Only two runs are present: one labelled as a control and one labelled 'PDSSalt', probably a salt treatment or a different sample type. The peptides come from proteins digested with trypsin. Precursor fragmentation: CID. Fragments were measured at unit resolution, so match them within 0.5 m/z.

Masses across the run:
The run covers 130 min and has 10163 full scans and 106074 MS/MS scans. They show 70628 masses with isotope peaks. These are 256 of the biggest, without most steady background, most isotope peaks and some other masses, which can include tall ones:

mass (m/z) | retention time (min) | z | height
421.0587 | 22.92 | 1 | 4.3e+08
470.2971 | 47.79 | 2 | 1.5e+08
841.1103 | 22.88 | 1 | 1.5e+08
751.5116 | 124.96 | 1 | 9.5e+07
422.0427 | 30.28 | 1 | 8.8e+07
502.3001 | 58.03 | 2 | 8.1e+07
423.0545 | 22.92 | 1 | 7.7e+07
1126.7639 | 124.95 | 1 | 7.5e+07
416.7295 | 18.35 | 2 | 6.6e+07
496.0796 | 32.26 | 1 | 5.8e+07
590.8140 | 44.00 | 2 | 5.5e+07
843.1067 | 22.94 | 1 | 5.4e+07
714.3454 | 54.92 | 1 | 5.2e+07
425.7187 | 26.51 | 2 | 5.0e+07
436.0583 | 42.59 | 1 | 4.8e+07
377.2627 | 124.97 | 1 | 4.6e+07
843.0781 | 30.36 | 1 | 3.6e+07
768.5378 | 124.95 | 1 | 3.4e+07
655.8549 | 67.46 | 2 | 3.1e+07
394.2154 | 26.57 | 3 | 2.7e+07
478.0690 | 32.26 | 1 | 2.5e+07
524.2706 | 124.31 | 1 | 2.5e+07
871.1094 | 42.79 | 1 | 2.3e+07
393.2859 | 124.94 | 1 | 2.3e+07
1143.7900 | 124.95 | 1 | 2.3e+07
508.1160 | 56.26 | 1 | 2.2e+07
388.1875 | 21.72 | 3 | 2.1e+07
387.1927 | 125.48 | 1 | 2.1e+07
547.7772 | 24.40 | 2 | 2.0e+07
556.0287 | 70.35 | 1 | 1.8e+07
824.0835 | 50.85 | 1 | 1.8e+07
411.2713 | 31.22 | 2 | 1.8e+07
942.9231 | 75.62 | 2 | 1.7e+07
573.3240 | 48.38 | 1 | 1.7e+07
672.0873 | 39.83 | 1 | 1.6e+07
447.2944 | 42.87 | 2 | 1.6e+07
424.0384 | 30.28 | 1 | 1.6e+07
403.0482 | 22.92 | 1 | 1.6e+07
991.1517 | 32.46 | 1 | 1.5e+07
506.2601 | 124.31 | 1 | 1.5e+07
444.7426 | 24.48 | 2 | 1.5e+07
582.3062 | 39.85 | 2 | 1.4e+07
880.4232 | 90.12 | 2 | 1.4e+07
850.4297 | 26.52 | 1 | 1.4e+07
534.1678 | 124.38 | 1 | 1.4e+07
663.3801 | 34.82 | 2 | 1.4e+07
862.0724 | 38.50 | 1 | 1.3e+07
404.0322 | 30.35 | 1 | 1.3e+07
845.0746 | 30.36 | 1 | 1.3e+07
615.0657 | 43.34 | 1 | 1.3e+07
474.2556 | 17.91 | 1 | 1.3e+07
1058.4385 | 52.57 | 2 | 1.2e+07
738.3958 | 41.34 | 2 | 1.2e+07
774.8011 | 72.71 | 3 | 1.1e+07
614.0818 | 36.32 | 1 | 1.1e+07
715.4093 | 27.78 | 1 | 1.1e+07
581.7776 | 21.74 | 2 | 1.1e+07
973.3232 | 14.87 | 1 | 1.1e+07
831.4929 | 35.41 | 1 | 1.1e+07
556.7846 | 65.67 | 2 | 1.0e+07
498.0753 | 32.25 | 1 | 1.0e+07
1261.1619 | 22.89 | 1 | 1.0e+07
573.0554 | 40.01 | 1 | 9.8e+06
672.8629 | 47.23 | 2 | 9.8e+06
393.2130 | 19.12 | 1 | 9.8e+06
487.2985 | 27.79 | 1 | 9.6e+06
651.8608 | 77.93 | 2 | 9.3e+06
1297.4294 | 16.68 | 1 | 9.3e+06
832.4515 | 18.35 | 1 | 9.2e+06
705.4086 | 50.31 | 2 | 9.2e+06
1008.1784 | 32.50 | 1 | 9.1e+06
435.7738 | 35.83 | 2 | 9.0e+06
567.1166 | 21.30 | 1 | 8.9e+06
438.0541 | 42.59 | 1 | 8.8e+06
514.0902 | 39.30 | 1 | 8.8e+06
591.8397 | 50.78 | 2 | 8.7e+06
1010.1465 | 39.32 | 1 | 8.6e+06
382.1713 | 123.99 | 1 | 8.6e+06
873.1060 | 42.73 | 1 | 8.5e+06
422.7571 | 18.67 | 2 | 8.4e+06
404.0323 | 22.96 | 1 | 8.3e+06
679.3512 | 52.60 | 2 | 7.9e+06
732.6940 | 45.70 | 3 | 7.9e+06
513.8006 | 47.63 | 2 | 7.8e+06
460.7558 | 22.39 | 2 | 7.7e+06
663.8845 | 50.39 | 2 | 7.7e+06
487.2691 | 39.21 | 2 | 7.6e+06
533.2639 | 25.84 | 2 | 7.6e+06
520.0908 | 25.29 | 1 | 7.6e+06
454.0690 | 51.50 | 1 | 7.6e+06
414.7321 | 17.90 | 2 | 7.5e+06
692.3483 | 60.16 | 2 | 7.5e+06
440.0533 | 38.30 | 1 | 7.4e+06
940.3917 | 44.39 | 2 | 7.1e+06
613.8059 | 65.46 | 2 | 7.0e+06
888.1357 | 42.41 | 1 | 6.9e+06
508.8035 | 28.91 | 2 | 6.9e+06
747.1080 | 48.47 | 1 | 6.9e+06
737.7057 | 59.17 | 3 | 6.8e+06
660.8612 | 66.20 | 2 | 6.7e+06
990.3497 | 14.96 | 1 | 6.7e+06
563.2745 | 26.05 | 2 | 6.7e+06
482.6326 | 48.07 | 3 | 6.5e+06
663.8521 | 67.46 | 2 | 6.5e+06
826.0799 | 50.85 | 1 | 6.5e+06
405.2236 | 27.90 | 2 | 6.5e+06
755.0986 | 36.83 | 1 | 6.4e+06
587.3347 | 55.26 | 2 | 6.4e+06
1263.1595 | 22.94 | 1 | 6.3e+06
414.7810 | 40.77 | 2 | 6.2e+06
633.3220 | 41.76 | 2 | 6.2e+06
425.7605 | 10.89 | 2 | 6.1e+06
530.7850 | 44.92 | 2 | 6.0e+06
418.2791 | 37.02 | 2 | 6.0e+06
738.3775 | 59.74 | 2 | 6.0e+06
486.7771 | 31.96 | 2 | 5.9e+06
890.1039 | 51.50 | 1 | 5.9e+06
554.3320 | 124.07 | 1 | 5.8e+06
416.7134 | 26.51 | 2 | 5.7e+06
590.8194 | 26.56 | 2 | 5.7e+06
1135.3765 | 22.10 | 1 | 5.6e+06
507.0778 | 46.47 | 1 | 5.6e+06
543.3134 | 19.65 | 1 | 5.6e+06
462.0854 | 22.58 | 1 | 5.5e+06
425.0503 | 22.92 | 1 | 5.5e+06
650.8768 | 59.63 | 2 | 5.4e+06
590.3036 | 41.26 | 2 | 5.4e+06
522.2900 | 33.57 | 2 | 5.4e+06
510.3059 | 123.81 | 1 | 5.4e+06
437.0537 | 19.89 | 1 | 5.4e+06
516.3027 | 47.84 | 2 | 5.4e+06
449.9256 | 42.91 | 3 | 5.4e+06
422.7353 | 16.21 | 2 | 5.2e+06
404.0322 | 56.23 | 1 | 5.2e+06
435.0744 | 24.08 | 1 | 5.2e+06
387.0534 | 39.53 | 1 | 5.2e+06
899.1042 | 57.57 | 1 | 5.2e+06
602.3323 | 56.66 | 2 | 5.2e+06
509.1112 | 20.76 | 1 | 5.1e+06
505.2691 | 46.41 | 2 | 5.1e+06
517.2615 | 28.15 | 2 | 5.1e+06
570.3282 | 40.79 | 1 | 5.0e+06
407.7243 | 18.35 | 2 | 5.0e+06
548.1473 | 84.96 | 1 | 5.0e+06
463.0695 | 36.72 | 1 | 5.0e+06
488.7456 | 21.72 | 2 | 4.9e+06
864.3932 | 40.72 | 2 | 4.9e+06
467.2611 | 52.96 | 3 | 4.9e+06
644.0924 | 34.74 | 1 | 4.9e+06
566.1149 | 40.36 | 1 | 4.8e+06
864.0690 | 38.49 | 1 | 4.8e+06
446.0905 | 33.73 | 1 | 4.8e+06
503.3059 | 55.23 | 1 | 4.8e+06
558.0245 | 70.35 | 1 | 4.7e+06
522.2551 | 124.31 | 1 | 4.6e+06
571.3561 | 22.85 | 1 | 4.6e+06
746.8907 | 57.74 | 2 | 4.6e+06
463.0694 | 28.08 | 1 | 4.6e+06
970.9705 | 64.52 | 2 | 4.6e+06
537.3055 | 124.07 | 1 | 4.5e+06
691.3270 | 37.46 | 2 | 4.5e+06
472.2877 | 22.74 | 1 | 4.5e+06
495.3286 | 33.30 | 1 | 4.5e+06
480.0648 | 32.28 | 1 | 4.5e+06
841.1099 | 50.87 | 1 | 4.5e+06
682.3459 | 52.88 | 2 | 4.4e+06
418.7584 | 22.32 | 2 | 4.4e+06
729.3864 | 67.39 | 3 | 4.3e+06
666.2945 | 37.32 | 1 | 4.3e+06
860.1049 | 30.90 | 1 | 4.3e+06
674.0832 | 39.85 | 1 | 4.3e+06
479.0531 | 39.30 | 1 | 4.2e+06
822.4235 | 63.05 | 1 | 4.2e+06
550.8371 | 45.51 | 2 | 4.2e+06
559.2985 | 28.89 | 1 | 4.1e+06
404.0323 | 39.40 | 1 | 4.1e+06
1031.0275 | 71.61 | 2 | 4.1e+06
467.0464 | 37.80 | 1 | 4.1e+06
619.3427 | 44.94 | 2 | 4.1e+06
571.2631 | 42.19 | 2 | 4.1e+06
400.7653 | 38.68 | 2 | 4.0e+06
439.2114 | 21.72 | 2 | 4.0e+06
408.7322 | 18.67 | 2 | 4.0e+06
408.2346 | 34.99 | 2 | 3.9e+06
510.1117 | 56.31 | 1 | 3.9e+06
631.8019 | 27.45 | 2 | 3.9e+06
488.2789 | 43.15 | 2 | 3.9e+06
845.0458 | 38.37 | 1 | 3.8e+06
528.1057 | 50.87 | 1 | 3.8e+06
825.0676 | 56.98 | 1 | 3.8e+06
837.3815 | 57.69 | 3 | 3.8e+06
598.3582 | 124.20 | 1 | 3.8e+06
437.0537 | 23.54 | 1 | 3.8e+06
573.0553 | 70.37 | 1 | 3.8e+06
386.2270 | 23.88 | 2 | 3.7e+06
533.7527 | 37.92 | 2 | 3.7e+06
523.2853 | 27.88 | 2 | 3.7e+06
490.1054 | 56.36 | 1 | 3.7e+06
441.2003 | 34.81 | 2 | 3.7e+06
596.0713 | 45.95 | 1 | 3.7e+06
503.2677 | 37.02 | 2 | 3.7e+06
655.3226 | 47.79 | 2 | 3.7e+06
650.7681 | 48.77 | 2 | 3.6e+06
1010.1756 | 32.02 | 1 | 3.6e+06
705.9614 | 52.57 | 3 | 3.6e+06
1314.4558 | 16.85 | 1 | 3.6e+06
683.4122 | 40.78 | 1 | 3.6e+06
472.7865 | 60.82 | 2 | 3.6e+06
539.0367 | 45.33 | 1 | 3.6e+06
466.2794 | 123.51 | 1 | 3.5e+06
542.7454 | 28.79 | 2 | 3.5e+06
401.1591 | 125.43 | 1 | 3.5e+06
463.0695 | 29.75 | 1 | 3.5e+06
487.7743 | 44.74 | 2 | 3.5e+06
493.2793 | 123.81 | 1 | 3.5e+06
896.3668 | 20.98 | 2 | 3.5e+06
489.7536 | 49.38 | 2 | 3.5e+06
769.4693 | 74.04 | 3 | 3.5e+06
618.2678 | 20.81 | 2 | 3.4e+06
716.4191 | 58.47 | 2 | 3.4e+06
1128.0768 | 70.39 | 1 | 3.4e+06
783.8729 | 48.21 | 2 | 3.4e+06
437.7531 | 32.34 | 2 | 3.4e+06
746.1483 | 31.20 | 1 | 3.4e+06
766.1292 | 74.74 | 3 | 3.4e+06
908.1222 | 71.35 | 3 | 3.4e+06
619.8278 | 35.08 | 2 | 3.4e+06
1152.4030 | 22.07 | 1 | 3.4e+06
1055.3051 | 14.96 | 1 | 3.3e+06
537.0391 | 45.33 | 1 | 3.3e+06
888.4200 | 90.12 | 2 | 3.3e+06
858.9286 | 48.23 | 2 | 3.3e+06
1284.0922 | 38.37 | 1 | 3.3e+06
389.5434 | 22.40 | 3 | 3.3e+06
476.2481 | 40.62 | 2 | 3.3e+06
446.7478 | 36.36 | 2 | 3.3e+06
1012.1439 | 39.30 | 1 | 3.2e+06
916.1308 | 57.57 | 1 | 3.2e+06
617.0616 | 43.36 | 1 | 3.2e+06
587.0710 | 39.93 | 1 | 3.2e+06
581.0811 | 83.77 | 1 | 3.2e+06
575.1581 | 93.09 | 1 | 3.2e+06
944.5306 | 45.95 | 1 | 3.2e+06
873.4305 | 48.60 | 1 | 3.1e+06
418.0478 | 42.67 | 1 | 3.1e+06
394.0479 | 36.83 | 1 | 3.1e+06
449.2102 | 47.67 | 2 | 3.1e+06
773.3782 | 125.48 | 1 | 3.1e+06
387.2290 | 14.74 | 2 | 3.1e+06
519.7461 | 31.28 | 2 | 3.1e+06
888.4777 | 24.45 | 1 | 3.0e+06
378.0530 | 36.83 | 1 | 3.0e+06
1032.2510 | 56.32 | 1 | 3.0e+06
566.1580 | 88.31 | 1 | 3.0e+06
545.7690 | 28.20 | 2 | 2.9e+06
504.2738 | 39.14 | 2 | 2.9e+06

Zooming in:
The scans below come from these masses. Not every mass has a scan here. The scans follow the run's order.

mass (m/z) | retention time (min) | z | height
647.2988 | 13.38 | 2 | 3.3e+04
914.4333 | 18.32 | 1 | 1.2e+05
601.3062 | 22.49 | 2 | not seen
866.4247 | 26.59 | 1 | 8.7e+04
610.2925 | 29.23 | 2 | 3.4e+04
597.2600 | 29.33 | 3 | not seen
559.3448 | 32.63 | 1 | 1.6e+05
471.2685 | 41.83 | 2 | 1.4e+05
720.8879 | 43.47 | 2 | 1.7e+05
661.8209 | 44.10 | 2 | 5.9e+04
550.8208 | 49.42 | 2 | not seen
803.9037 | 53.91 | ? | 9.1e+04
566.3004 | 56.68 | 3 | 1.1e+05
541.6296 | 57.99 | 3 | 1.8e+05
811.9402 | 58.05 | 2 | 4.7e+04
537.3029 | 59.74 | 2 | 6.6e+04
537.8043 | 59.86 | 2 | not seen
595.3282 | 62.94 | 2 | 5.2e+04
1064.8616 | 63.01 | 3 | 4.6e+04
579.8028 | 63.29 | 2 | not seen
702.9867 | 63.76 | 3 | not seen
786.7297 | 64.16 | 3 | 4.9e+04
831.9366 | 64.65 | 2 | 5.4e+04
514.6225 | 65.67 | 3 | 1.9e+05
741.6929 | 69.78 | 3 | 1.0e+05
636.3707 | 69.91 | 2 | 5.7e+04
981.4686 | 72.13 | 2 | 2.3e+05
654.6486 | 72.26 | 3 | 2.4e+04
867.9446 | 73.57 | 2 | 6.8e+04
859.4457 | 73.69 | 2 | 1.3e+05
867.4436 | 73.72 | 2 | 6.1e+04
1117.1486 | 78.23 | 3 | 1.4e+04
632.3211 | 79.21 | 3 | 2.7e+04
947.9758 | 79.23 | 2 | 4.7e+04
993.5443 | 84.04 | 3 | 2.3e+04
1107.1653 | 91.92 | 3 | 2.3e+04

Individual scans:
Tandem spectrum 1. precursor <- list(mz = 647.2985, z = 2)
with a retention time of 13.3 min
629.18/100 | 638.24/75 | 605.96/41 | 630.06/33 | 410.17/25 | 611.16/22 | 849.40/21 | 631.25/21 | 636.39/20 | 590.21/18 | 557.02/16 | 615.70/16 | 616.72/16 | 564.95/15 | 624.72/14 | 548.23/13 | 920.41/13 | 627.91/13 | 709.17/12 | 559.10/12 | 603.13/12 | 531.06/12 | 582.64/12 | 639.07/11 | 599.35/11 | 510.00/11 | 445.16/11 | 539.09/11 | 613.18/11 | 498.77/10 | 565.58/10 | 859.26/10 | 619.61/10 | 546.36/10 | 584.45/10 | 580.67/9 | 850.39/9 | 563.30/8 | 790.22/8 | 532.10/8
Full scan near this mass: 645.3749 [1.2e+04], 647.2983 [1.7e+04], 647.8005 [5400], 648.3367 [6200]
Annotation:
* 548.23 = y6
* 849.40 = y9
* 920.41 = y10
* 445.16 = b5
* 546.36 = b6
* 599.35 = b7-H2O
* 638.24 = prec-H2O 2+
* 850.39 = y9 iso1
Proposed peptide: GTSQATAEGASGEK
Estimated confidence: 90%

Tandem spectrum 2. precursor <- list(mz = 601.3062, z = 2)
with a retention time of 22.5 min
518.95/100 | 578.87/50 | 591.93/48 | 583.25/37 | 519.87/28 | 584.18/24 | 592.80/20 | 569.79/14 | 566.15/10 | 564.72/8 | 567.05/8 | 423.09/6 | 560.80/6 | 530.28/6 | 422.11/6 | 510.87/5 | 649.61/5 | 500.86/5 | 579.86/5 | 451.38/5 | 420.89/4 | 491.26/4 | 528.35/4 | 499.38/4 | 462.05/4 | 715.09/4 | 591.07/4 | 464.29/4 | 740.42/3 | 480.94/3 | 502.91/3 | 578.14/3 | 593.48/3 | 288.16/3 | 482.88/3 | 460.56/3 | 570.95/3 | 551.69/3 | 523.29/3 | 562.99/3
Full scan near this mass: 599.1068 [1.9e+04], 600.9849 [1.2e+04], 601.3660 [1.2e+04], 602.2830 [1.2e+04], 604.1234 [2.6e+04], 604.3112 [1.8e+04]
Annotation: -
Proposed peptide: unidentified

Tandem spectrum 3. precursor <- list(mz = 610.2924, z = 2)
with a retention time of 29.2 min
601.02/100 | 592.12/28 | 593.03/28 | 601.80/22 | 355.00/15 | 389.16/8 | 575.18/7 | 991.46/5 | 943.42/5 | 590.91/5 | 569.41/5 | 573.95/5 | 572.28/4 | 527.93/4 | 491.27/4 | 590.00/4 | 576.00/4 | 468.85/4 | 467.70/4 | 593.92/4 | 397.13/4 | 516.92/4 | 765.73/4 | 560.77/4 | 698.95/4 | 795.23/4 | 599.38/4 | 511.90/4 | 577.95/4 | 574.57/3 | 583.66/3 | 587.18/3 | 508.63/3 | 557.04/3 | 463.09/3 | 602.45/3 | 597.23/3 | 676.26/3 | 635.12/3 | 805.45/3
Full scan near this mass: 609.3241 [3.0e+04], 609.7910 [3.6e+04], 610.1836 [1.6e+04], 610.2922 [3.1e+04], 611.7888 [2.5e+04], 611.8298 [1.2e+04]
Annotation:
* 389.16 = y4
* 575.18 = y5
* 676.26 = y6
* 805.45 = y7
* 991.46 = y9
* 397.13 = b4-NH3
* 601.02 = prec-H2O 2+
Proposed peptide: QVADETWGANK as its M+1 isotope
Estimated confidence: 85%

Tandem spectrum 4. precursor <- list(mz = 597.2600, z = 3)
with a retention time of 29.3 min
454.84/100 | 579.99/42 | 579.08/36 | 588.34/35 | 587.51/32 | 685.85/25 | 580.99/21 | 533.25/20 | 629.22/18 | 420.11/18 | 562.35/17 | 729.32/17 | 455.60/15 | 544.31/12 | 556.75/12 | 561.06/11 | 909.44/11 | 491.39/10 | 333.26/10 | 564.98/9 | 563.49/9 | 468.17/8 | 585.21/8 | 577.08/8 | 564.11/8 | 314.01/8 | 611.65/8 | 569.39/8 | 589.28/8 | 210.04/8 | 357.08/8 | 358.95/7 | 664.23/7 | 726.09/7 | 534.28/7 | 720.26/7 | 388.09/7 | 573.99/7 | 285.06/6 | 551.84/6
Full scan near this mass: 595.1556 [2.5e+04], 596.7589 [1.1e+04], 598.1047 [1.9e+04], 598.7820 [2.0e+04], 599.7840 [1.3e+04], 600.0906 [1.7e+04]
Annotation:
* 333.26 = y3
* 420.11 = y4
* 533.25 = y5
* 664.23 = y6
* 491.39 = y9 2+
* 629.22 = b11 2+
* 685.85 = b12 2+
* 729.32 = b13 2+
* 720.26 = b13-H2O 2+
Proposed peptide: VAHQDEEDDSMLSGTR
Estimated confidence: 90%

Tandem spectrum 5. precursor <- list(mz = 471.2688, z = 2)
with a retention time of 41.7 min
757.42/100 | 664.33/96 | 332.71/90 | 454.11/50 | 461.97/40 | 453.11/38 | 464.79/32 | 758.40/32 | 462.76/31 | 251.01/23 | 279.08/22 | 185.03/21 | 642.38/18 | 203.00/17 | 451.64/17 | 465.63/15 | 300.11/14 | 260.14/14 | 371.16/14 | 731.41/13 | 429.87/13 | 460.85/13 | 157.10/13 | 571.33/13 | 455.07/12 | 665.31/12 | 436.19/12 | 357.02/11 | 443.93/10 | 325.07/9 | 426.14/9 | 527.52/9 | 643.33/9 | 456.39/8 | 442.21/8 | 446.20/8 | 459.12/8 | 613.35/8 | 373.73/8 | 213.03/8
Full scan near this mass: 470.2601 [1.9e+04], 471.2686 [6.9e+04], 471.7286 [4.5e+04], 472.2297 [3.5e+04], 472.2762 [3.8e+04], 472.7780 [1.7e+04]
Annotation:
* 260.14 = y2
* 571.33 = y5
* 642.38 = y6
* 757.42 = y7
* 185.03 = b2
* 300.11 = b3
* 371.16 = b4
* 664.33 = b7-H2O
* 157.10 = a2
* 442.21 = a5
* 461.97 = prec-H2O 2+
* 643.33 = y6 iso1
* 665.31 = b7-H2O iso1
* 758.40 = y7 iso1
Proposed peptide: AIDAVPDLK
Estimated confidence: 98%

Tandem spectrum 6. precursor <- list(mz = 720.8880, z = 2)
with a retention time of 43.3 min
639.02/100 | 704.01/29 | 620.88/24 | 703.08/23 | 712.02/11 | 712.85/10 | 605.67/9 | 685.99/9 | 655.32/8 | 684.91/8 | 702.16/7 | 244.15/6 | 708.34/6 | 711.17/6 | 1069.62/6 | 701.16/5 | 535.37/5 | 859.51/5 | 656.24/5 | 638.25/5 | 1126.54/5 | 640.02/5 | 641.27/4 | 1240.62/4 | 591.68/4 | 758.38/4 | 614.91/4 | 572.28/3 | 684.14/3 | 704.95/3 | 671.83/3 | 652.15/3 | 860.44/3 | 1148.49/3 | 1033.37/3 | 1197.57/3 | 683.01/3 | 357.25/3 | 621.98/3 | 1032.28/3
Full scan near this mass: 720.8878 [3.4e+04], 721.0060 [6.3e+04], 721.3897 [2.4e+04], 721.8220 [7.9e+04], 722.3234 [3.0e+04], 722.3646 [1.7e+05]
Annotation:
* 244.15 = y2
* 357.25 = y3
* 572.28 = y5
* 758.38 = y7
* 859.51 = y8
* 1069.62 = y10
* 535.37 = y10 2+
* 1126.54 = y11
* 1240.62 = y12
* 620.88 = y12 2+
* 1197.57 = b12
* 655.32 = a7
* 712.02 = prec-H2O 2+
* 860.44 = y8 iso1
Proposed peptide: TVNGPITDASQLPK
Estimated confidence: 99%

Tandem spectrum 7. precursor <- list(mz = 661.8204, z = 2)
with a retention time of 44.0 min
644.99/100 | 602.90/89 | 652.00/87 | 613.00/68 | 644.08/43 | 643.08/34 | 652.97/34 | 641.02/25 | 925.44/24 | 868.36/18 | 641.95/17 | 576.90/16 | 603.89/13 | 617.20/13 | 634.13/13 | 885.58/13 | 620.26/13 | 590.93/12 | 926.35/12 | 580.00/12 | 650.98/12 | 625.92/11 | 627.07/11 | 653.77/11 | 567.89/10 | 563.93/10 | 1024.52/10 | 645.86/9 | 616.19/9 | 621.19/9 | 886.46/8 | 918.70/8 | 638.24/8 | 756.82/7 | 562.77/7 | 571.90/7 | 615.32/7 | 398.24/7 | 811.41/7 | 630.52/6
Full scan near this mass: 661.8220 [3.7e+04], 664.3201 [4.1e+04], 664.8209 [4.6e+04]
Annotation:
* 811.41 = y7
* 868.36 = y8
* 925.44 = y9
* 1024.52 = y10
* 576.90 = y11 2+
* 398.24 = b4
* 926.35 = y9 iso1
Proposed peptide: GLQVGGFSEDASR
Estimated confidence: 90%

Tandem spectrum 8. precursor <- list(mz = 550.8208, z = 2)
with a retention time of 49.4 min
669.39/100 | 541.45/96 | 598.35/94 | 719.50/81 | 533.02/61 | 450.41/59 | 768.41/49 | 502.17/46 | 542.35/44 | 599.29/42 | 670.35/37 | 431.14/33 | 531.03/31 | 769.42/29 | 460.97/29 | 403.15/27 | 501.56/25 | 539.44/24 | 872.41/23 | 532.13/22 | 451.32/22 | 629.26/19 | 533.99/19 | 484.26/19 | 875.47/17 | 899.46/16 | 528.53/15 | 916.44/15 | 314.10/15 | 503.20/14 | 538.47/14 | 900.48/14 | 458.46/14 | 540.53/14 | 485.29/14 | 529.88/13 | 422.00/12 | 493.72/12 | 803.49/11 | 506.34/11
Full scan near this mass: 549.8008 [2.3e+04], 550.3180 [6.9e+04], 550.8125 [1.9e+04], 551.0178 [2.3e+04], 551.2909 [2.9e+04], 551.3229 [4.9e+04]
Annotation:
* 598.35 = y5
* 669.39 = y6
* 768.41 = y7
* 899.46 = y8
* 450.41 = y8 2+
* 493.72 = y9 2+
* 431.14 = b4
* 502.17 = b5
* 314.10 = b3-H2O
* 403.15 = a4
* 484.26 = b5-H2O or y4-NH3
* 541.45 = prec-H2O 2+
* 503.20 = b5 iso1
* 670.35 = y6 iso1
* 769.42 = y7 iso1
Proposed peptide: ISMVAPNLVR as its M+1 isotope
Estimated confidence: 99%

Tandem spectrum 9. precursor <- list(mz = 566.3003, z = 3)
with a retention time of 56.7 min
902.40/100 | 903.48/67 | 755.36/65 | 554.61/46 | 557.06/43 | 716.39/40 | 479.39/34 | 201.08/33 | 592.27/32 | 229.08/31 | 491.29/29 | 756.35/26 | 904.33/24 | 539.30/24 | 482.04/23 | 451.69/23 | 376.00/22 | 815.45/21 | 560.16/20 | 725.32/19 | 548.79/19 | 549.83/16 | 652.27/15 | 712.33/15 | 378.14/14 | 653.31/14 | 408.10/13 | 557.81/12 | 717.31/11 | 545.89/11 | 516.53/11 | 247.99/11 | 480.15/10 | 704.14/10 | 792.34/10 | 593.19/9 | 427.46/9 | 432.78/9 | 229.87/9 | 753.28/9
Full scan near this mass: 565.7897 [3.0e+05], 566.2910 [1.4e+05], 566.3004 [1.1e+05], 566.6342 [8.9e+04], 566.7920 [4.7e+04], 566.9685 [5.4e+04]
Annotation:
* 378.14 = y3
* 491.29 = y4
* 592.27 = y11 2+
* 229.08 = b4 2+
* 516.53 = b10 2+
Proposed peptide: VVTRGDKFAGSSLAC[Carbamidomethyl]K as its M+1 isotope
Estimated confidence: 75%
Other possibilities: DGTGVHDSIVNQLLTK, 5%
The evidence is split between these peptides.

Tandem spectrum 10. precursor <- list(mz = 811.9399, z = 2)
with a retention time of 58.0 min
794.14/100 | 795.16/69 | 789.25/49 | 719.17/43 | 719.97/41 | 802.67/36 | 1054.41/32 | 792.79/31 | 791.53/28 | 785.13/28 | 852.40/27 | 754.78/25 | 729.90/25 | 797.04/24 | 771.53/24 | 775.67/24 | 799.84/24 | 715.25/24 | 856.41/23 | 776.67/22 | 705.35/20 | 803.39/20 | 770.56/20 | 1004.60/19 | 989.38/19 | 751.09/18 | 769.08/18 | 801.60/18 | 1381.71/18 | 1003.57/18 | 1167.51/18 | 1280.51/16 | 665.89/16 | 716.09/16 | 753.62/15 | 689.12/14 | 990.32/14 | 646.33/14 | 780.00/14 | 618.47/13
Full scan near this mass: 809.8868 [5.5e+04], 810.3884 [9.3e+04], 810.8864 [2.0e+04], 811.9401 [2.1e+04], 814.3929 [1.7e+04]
Annotation:
* 705.35 = y7
* 852.40 = y8
* 1054.41 = y10
* 1167.51 = y11
* 1280.51 = y12
* 1381.71 = y13
* 771.53 = b7
* 802.67 = prec-H2O 2+
Proposed peptide: KITLISDFGEISGSR
Estimated confidence: 90%

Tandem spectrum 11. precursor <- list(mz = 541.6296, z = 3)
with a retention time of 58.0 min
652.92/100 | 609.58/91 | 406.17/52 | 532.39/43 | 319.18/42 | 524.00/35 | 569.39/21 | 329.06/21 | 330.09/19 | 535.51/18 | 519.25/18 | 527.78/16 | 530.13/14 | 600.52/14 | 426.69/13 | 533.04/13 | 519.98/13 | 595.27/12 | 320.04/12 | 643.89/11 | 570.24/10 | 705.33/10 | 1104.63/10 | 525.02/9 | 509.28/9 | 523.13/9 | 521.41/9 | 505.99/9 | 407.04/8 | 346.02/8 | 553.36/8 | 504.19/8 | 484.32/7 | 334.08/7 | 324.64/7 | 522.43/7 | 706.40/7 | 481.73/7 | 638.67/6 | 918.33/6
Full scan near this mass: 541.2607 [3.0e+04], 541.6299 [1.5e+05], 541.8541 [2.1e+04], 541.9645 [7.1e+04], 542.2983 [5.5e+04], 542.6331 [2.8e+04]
Annotation:
* 319.18 = y3
* 406.17 = y4
* 519.25 = y5
* 324.64 = y6 2+
* 705.33 = y7
* 426.69 = y8 2+
* 484.32 = y9 2+
* 527.78 = y10 2+
* 569.39 = b5
* 1104.63 = b10
* 609.58 = b11 2+
* 652.92 = b12 2+
* 600.52 = b11-H2O 2+
* 643.89 = b12-H2O 2+
* 407.04 = y4 iso1
* 570.24 = b5 iso1
Proposed peptide: KITLISDFGEISGSR
Estimated confidence: 99%

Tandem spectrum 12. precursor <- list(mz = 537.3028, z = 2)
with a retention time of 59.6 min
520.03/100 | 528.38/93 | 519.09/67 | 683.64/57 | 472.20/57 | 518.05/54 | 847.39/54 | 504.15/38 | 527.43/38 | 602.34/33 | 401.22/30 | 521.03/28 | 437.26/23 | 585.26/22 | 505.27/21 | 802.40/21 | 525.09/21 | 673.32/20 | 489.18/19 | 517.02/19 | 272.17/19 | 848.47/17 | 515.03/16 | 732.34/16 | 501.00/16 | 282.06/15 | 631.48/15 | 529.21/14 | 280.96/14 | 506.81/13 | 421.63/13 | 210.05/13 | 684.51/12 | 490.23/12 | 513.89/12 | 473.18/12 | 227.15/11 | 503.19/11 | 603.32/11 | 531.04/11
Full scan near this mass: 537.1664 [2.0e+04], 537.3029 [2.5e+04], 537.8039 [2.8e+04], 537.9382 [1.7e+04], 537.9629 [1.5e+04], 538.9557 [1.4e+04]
Annotation:
* 272.17 = y2
* 401.22 = y3
* 472.20 = y4
* 585.26 = y5
* 732.34 = y6
* 847.39 = y7
* 227.15 = b2
* 489.18 = b4
* 602.34 = b5
* 673.32 = b6
* 802.40 = b7
* 528.38 = prec-H2O 2+
* 473.18 = y4 iso1
* 603.32 = b5 iso1
* 848.47 = y7 iso1
Proposed peptide: LLDFIAEPR
Estimated confidence: 99%

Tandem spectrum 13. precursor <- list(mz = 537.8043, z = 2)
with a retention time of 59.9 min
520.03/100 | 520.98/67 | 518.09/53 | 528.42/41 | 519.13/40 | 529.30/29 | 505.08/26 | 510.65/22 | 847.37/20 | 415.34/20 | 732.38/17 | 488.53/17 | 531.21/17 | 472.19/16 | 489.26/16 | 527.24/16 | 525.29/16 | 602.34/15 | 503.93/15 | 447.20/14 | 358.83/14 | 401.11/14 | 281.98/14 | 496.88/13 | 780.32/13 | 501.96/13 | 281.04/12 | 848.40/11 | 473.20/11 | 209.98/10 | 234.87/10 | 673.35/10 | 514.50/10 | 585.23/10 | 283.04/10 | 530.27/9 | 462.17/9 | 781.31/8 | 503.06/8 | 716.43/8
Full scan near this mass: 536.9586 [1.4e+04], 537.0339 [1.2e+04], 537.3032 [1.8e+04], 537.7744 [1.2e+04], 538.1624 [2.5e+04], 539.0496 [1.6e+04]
Annotation:
* 401.11 = y3
* 472.19 = y4
* 585.23 = y5
* 732.38 = y6
* 847.37 = y7
* 489.26 = b4
* 602.34 = b5
* 673.35 = b6
* 528.42 = prec-H2O 2+
* 848.40 = y7 iso1
Proposed peptide: LLDFIAEPR as its M+1 isotope
Estimated confidence: 99%

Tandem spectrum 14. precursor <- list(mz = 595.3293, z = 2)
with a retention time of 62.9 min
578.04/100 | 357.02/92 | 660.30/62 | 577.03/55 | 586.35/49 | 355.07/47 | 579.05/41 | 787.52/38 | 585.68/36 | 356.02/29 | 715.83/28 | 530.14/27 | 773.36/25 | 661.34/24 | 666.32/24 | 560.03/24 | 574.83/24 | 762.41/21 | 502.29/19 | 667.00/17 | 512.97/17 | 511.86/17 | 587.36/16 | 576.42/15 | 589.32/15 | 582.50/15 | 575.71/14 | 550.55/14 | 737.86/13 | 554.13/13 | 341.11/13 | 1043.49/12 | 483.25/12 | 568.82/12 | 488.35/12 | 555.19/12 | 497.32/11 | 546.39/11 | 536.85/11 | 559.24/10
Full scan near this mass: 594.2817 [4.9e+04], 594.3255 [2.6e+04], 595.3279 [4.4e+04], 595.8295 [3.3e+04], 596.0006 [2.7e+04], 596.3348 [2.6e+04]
Annotation:
* 502.29 = y4
* 589.32 = y5
* 660.30 = y6
* 773.36 = y7
* 530.14 = b5
* 1043.49 = b10
* 586.35 = prec-H2O 2+
* 661.34 = y6 iso1
Proposed peptide: LGDMLASEILK
Estimated confidence: 99%

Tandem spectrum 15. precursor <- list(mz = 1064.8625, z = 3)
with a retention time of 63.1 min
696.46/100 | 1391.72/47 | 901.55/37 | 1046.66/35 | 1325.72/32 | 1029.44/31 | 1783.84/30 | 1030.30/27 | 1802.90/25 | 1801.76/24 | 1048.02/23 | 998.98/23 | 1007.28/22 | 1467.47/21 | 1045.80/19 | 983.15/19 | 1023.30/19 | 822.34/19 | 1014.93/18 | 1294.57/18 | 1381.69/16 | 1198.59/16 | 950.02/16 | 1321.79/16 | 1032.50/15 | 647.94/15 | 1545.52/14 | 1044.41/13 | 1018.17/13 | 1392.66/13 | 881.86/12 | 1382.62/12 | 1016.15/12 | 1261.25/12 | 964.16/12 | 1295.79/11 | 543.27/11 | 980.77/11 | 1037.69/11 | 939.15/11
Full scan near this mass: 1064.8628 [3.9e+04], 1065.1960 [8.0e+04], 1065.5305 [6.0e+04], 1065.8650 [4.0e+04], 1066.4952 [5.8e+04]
Annotation:
* 543.27 = y5
* 1029.44 = y9
* 1294.57 = y12
* 647.94 = y12 2+
* 1391.72 = y13
* 696.46 = y13 2+
* 964.16 = y17 2+
* 1321.79 = y24 2+
* 939.15 = y26 3+
* 1023.30 = b11
* 1381.69 = b14
* 1801.76 = b17
* 901.55 = b17 2+
* 950.02 = b18 2+
* 1046.66 = b20 2+
* 1261.25 = b24 2+
* 1325.72 = b25 2+
* 1467.47 = b28 2+
* 1382.62 = b14 iso1
* 1392.66 = y13 iso1
* 1802.90 = b17 iso1
Proposed peptide: [Gln->pyro-Glu]-QPIGTAAQGSEDKDYKEPPPAPLFEPGELK
Estimated confidence: 90%

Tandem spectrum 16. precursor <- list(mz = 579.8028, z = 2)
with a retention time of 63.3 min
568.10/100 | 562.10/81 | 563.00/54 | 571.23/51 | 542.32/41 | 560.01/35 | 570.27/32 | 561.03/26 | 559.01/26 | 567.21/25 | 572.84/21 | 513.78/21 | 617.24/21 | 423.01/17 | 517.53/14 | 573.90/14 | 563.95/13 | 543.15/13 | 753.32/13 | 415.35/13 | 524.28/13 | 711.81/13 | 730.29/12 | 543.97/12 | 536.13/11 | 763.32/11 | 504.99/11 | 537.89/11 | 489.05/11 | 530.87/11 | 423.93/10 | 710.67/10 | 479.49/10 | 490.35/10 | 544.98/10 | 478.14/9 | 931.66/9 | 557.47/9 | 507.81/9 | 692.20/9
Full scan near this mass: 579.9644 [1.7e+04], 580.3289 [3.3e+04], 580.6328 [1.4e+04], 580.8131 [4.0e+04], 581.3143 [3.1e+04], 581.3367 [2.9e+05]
Annotation:
* 617.24 = y5
* 730.29 = y6
* 542.32 = b5
* 524.28 = b5-H2O
* 571.23 = prec-H2O 2+
* 543.15 = b5 iso1
Proposed peptide: DLEAIEAEIR
Estimated confidence: 60%

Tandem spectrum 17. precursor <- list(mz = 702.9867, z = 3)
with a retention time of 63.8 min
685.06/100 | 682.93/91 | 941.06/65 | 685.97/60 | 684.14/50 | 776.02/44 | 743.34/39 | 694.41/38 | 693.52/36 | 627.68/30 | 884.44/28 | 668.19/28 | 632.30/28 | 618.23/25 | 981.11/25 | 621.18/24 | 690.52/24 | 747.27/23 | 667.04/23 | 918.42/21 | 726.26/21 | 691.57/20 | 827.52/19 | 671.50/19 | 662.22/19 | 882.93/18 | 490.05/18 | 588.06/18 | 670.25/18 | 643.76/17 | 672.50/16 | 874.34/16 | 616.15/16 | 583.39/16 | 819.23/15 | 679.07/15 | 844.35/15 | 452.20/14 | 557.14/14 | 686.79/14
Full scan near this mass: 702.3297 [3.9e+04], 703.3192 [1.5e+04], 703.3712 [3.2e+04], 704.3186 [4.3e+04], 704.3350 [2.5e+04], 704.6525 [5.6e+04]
Annotation:
* 618.23 = y6
* 747.27 = y7
* 632.30 = y12 2+
* 682.93 = y13 2+
* 776.02 = y14 2+
* 882.93 = y16 2+
* 557.14 = b5
* 743.34 = b6
* 844.35 = b7
* 616.15 = b11 2+
* 981.11 = b18 2+
* 726.26 = b6-NH3
Proposed peptide: DNLTLWTSDNAEEGGDEIK
Estimated confidence: 90%

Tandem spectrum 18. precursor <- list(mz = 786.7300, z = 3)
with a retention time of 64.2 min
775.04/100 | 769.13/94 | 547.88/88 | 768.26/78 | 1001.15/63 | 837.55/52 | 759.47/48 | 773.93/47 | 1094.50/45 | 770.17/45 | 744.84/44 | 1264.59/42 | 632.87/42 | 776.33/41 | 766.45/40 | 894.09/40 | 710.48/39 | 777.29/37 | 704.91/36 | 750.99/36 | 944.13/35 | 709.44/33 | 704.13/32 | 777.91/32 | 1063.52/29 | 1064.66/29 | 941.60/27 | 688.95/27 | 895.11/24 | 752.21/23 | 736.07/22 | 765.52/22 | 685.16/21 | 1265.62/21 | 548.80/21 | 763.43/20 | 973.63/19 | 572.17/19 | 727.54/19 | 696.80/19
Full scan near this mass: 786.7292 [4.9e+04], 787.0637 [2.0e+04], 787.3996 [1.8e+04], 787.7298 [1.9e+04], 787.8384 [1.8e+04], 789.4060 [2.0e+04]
Annotation:
* 1094.50 = y9
* 547.88 = y9 2+
* 709.44 = y12 2+
* 837.55 = y14 2+
* 894.09 = y15 2+
* 1001.15 = y17 2+
* 572.17 = b6
* 685.16 = b7
* 941.60 = b9
* 1264.59 = b12
* 632.87 = b12 2+
* 1265.62 = b12 iso1
Proposed peptide: DGNADVIQKPLLPQFESAEMR
Estimated confidence: 90%

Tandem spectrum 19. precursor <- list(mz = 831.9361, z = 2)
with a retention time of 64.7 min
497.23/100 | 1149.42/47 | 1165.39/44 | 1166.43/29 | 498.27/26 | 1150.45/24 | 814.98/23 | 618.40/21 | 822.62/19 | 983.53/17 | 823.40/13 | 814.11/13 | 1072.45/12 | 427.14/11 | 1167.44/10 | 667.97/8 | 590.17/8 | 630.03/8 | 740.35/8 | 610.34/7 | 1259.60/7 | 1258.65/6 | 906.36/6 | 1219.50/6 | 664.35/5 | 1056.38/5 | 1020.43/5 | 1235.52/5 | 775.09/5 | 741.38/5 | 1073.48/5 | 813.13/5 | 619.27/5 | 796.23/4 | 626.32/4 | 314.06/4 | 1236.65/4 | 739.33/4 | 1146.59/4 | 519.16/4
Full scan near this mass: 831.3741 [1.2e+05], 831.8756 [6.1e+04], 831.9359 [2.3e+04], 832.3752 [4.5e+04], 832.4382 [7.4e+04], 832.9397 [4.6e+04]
Annotation:
* 906.36 = y7
* 630.03 = y11 2+
* 739.33 = b8-NH3
* 822.62 = prec-H2O 2+
Proposed peptide: QFGAPLAAFQINQEK as its M+1 isotope
Estimated confidence: 25%
Other possibilities: QFGAPLAAFQLNQEK as its M+1 isotope, 25%
Mass alone cannot separate the I and L versions.

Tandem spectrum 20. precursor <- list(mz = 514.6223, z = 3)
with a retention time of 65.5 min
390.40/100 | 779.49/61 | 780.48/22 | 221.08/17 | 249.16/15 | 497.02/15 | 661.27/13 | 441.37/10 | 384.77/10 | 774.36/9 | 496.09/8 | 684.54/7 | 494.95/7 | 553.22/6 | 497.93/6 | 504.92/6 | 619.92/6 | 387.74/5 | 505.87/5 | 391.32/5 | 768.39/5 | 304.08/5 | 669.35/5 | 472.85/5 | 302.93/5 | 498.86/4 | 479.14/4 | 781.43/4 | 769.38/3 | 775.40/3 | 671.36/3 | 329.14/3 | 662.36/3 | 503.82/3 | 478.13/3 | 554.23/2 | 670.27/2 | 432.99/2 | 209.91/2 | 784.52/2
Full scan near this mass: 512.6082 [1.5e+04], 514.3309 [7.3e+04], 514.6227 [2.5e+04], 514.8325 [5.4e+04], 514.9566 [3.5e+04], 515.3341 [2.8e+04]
Annotation:
* 304.08 = y2
* 661.27 = y5
* 774.36 = y6
* 472.85 = y8 2+
* 669.35 = b7
* 768.39 = b8
* 384.77 = b8 2+
* 441.37 = b9 2+
* 619.92 = b12 2+
* 662.36 = y5 iso1
* 670.27 = b7 iso1
* 775.40 = y6 iso1
Proposed peptide: SKPTLAAVIDELER
Estimated confidence: 99%

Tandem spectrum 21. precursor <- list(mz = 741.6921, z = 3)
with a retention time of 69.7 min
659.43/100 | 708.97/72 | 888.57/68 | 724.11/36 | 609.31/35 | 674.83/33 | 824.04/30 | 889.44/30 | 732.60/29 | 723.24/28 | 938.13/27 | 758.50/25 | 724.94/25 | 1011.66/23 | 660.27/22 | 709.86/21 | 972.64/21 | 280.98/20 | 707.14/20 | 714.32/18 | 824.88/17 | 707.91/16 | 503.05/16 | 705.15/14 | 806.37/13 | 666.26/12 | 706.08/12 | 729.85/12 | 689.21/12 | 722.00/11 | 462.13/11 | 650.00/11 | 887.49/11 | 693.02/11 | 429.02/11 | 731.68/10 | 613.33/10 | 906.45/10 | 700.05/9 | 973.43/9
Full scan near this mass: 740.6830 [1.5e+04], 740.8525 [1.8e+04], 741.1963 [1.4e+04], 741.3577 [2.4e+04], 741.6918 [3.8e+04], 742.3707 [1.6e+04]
Annotation:
* 659.43 = y11 2+
* 708.97 = y12 2+
* 758.50 = y13 2+
* 824.04 = y14 2+
* 888.57 = y15 2+
* 938.13 = y16 2+
* 1011.66 = y17 2+
* 674.83 = y17 3+
* 806.37 = b7
* 887.49 = b8-H2O
Proposed peptide: LSFVEMVVPYGDPSEPHYR as its M+1 isotope
Estimated confidence: 90%

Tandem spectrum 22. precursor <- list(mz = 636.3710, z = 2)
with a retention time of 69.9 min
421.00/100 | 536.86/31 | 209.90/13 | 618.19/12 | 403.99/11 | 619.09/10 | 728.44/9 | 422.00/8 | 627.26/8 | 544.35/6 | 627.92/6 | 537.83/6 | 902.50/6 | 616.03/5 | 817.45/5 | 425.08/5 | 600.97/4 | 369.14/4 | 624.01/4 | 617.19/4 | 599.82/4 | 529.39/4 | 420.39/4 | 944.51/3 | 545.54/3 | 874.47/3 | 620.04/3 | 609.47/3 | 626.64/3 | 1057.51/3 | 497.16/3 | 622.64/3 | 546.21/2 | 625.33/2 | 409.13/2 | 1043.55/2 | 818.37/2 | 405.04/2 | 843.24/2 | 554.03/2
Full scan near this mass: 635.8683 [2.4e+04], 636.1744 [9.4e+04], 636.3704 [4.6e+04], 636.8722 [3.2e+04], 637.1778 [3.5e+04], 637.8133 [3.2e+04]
Annotation:
* 728.44 = y6
* 944.51 = y8
* 1057.51 = y9
* 529.39 = y9 2+
* 544.35 = b5
* 1043.55 = b9
* 627.26 = prec-H2O 2+
Proposed peptide: TLLTDPVFRPL
Estimated confidence: 75%

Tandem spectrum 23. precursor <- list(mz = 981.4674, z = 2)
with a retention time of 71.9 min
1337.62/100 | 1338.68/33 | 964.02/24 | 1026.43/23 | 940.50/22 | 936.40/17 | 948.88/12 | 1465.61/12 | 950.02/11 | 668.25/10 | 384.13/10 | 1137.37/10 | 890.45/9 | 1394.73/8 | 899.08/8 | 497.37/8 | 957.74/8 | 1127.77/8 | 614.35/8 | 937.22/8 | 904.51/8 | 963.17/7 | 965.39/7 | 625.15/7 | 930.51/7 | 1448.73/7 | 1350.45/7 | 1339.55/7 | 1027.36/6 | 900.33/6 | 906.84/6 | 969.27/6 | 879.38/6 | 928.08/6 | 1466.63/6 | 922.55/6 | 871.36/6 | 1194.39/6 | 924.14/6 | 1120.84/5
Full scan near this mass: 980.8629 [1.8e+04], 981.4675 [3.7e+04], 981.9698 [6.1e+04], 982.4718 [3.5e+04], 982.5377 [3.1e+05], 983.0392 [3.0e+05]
Annotation:
* 879.38 = y8
* 1026.43 = y9
* 1337.62 = y12
* 1465.61 = y13
* 871.36 = y15 2+
* 384.13 = b3
* 497.37 = b4
* 625.15 = b5
* 936.40 = b8
* 1448.73 = y13-NH3
* 937.22 = b8 iso1
* 1027.36 = y9 iso1
* 1338.68 = y12 iso1
* 1466.63 = y13 iso1
Proposed peptide: GYYIQPTIFSDVQDGMK
Estimated confidence: 90%

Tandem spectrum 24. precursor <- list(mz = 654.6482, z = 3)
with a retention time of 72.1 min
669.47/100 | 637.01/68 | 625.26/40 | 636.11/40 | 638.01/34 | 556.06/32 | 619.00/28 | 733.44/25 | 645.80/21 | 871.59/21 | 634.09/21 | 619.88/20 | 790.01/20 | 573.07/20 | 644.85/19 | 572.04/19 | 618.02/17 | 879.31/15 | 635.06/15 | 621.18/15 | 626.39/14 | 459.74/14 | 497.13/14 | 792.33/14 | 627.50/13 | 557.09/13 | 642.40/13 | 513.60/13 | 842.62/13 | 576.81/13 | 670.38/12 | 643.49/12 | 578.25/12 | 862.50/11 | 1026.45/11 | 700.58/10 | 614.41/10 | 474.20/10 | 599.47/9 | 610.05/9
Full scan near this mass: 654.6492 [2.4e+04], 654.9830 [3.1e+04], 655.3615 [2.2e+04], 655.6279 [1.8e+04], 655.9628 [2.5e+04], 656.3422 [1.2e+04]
Same neutral mass as scan 23, in a different charge state and at about the same time. Shared peaks include that scan's b4, b5, y8, y9 and y15 2+.
Annotation:
* 578.25 = y5
* 792.33 = y7
* 879.31 = y8
* 1026.45 = y9
* 513.60 = y9 2+
* 669.47 = y12 2+
* 733.44 = y13 2+
* 790.01 = y14 2+
* 871.59 = y15 2+
* 497.13 = b4
* 625.26 = b5
* 626.39 = b5 iso1
Proposed peptide: GYYIQPTIFSDVQDGMK
Estimated confidence: 99%

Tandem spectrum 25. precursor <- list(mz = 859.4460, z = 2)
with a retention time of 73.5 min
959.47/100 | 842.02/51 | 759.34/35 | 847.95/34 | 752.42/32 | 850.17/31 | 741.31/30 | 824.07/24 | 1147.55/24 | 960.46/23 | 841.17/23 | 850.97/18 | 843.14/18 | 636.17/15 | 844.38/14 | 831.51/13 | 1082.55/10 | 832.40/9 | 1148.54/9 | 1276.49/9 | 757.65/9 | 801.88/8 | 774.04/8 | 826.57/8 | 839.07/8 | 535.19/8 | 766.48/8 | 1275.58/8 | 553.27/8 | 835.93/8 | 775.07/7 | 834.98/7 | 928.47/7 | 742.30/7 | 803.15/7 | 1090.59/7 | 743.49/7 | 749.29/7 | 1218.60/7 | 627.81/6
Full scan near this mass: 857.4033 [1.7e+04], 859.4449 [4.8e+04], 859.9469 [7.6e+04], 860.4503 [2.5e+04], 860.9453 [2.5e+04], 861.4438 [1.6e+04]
Annotation:
* 535.19 = y4
* 636.17 = y5
* 749.29 = y6
* 959.47 = y8
* 1090.59 = y9
* 1147.55 = y10
* 1218.60 = y11
* 1275.58 = y12
* 752.42 = y14 2+
* 759.34 = b8
* 1082.55 = b11
* 553.27 = b6-H2O
* 741.31 = b8-H2O
* 850.17 = prec-H2O 2+
* 742.30 = b8-H2O iso1
* 960.46 = y8 iso1
* 1148.54 = y10 iso1
Proposed peptide: TILDGAGMPLLTMQEK
Estimated confidence: 99%

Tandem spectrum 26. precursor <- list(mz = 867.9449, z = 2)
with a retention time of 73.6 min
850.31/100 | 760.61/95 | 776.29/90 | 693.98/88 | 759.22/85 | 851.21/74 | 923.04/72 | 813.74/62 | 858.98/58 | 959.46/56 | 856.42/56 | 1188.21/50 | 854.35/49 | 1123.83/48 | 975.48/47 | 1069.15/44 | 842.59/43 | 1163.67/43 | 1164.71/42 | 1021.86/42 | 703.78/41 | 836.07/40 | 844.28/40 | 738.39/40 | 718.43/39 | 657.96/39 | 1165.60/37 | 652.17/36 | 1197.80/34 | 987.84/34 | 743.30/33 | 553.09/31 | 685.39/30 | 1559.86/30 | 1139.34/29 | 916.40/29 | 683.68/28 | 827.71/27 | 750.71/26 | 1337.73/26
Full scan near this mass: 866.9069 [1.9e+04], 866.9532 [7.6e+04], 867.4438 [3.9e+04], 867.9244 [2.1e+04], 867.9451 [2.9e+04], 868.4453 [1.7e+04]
Annotation:
* 652.17 = y5
* 975.48 = y8
* 1163.67 = y10
* 703.78 = y13 2+
* 760.61 = y14 2+
* 759.22 = b8
* 856.42 = b9
Proposed peptide: TILDGAGMPLLTM[Oxidation]QEK as its M+1 isotope
Estimated confidence: 85%

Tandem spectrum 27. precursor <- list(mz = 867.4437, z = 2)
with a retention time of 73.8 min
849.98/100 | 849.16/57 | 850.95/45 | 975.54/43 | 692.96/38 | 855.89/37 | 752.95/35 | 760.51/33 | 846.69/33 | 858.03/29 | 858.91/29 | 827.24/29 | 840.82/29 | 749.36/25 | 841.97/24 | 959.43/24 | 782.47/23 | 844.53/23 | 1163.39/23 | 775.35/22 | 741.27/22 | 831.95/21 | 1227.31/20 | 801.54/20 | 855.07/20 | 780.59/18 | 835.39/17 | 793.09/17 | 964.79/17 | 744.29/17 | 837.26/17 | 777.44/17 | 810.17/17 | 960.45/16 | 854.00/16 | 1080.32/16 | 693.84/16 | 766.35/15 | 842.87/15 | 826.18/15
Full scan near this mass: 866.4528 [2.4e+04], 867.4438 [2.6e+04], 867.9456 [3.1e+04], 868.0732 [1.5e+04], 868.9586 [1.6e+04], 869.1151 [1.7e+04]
Relative to scan 25, the neutral mass is about 16.00 Da heavier. Recurring here: that scan's y6 and y8. Shifted by that mass, divided by the ion's charge: scan 25's b8 to 775.35, y10 to 1163.39, y14 2+ to 760.51.
Annotation:
* 749.36 = y6
* 959.43 = y8
* 1163.39 = y10
* 760.51 = y14 2+
* 775.35 = b8
* 960.45 = y8 iso1
Proposed peptide: TILDGAGM[Oxidation]PLLTMQEK
Estimated confidence: 80%
Other possibilities: TILDGAGMPLLTM[Oxidation]QEK, 10%
The doubt is over which residue is modified.

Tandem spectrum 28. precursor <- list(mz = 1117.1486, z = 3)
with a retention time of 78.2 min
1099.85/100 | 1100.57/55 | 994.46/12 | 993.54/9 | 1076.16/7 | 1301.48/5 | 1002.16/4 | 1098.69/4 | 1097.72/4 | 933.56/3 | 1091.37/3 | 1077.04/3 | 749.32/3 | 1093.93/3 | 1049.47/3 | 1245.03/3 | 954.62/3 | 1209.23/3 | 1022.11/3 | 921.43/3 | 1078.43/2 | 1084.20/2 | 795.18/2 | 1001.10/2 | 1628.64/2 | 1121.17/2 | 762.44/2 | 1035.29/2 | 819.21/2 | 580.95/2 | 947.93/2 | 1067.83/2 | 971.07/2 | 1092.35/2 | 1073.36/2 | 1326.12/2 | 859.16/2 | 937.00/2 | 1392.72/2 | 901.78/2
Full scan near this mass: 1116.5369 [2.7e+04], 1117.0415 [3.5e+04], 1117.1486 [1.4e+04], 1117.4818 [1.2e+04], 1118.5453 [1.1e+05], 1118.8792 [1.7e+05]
Annotation:
* 921.43 = y7
* 954.62 = y16 2+
* 1209.23 = y20 2+
* 933.56 = b9
* 1628.64 = b15
Proposed peptide: YAQESAVLAC[Carbamidomethyl]DAYEGVEQDDTLGDEYYFK
Estimated confidence: 60%

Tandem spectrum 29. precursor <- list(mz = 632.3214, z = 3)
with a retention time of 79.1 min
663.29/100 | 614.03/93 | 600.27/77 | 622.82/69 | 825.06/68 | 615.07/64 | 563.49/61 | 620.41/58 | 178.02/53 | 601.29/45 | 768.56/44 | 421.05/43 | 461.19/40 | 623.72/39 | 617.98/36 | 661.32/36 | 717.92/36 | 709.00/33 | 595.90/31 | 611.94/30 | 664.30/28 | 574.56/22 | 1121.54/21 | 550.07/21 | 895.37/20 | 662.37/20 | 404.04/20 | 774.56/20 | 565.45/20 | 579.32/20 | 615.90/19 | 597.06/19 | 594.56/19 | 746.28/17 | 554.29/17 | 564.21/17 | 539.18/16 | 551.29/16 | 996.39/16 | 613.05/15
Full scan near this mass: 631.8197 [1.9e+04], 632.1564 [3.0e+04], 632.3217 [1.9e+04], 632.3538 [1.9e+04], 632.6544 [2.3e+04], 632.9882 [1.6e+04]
Annotation:
* 661.32 = y6
* 774.56 = y7
* 768.56 = y14 2+
* 825.06 = y15 2+
* 663.29 = b6
* 1121.54 = b10
* 617.98 = b11 2+
* 746.28 = b14 2+
* 461.19 = y4 or b4
* 709.00 = b13-H2O 2+ or y13-H2O 2+
* 717.92 = y13 2+ or b13 2+
* 662.37 = y6 iso1
* 664.30 = b6 iso1
Proposed peptide: DMLTSDPYVVLSLGEQK
Estimated confidence: 99%

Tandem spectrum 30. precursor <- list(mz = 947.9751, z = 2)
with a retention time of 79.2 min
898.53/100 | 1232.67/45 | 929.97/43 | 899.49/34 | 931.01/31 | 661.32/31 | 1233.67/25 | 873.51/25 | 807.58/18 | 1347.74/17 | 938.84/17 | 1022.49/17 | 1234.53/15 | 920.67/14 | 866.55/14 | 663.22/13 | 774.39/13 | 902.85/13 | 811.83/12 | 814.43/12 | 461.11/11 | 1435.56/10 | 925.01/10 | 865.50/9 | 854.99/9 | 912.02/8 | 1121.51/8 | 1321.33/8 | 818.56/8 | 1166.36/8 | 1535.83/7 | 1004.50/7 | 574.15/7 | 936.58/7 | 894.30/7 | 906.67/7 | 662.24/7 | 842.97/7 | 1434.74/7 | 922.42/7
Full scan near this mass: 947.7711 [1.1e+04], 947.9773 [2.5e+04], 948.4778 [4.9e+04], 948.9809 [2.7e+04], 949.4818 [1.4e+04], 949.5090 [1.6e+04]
Same neutral mass as scan 29, in a different charge state and at about the same time. The peaks in common include that scan's b6, b10, y6 and y7.
Annotation:
* 574.15 = y5
* 661.32 = y6
* 774.39 = y7
* 873.51 = y8
* 1232.67 = y11
* 1347.74 = y12
* 1535.83 = y14
* 663.22 = b6
* 1022.49 = b9
* 1121.51 = b10
* 1004.50 = b9-H2O
* 461.11 = y4 or b4
* 938.84 = prec-H2O 2+
* 662.24 = y6 iso1
* 1233.67 = y11 iso1
Proposed peptide: DMLTSDPYVVLSLGEQK
Estimated confidence: 99%

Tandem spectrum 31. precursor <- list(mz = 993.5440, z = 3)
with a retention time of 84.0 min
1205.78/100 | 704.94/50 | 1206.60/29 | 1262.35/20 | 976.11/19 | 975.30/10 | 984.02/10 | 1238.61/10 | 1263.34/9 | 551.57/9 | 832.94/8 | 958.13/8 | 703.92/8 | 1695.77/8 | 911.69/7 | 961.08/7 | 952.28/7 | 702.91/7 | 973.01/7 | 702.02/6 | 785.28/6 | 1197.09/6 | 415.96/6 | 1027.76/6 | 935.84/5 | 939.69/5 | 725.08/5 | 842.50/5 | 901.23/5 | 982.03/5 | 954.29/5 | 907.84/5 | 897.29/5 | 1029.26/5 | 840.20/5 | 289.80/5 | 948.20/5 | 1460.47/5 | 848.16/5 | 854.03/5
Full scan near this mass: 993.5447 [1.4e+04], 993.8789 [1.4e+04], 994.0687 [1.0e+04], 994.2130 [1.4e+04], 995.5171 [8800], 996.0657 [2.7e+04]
Annotation: -
Proposed peptide: none found

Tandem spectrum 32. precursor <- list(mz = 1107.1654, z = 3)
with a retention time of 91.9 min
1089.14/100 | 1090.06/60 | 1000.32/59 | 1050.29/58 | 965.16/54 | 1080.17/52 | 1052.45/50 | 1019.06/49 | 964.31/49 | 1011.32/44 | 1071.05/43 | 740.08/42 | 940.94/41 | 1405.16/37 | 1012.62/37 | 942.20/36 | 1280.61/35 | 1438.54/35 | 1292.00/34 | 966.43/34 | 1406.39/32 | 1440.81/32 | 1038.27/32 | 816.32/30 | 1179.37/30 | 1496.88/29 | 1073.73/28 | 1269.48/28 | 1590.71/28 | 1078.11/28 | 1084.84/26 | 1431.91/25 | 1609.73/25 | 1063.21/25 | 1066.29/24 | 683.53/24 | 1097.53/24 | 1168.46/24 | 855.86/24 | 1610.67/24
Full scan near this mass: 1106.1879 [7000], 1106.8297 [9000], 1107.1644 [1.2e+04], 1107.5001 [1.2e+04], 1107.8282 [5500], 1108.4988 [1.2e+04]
Annotation:
* 1052.45 = y8
* 1280.61 = y10
* 855.86 = y14 2+
* 940.94 = y16 2+
* 1292.00 = y23 2+
* 964.31 = b8
* 1438.54 = b13
* 1440.81 = b26 2+
* 1590.71 = b15-H2O
Proposed peptide: M[Oxidation]SFEPQDLNGDTSGLGPFELDALQDWEYK as its M+1 isotope
Estimated confidence: 90%

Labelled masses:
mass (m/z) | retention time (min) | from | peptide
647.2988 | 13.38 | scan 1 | GTSQATAEGASGEK
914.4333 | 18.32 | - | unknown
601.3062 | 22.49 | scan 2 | unknown
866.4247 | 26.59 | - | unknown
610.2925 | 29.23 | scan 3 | QVADETWGANK as its M+1 isotope
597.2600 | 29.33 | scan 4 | VAHQDEEDDSMLSGTR
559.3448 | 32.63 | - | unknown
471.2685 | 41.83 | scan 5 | AIDAVPDLK
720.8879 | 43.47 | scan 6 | TVNGPITDASQLPK
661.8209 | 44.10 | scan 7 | GLQVGGFSEDASR
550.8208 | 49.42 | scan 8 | ISMVAPNLVR as its M+1 isotope
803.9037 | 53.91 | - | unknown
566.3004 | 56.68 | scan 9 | VVTRGDKFAGSSLAC[Carbamidomethyl]K as its M+1 isotope (uncertain)
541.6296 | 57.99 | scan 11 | KITLISDFGEISGSR
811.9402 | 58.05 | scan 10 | KITLISDFGEISGSR
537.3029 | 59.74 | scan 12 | LLDFIAEPR
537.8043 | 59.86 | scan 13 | LLDFIAEPR as its M+1 isotope
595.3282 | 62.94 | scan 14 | LGDMLASEILK
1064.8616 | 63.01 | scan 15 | [Gln->pyro-Glu]-QPIGTAAQGSEDKDYKEPPPAPLFEPGELK
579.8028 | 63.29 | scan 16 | DLEAIEAEIR (uncertain)
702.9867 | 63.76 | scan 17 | DNLTLWTSDNAEEGGDEIK
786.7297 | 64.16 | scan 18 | DGNADVIQKPLLPQFESAEMR
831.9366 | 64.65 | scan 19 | QFGAPLAAFQINQEK as its M+1 isotope (only a guess)
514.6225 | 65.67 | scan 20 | SKPTLAAVIDELER
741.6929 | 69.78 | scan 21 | LSFVEMVVPYGDPSEPHYR as its M+1 isotope
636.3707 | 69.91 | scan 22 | TLLTDPVFRPL (uncertain)
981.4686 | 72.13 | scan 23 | GYYIQPTIFSDVQDGMK
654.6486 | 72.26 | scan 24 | GYYIQPTIFSDVQDGMK
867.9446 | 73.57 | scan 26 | TILDGAGMPLLTM[Oxidation]QEK as its M+1 isotope
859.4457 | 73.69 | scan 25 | TILDGAGMPLLTMQEK
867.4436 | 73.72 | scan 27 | TILDGAGM[Oxidation]PLLTMQEK (site uncertain)
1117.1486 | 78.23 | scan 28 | YAQESAVLAC[Carbamidomethyl]DAYEGVEQDDTLGDEYYFK (uncertain)
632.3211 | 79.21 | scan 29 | DMLTSDPYVVLSLGEQK
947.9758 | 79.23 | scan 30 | DMLTSDPYVVLSLGEQK
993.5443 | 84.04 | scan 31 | unknown
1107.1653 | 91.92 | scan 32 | M[Oxidation]SFEPQDLNGDTSGLGPFELDALQDWEYK as its M+1 isotope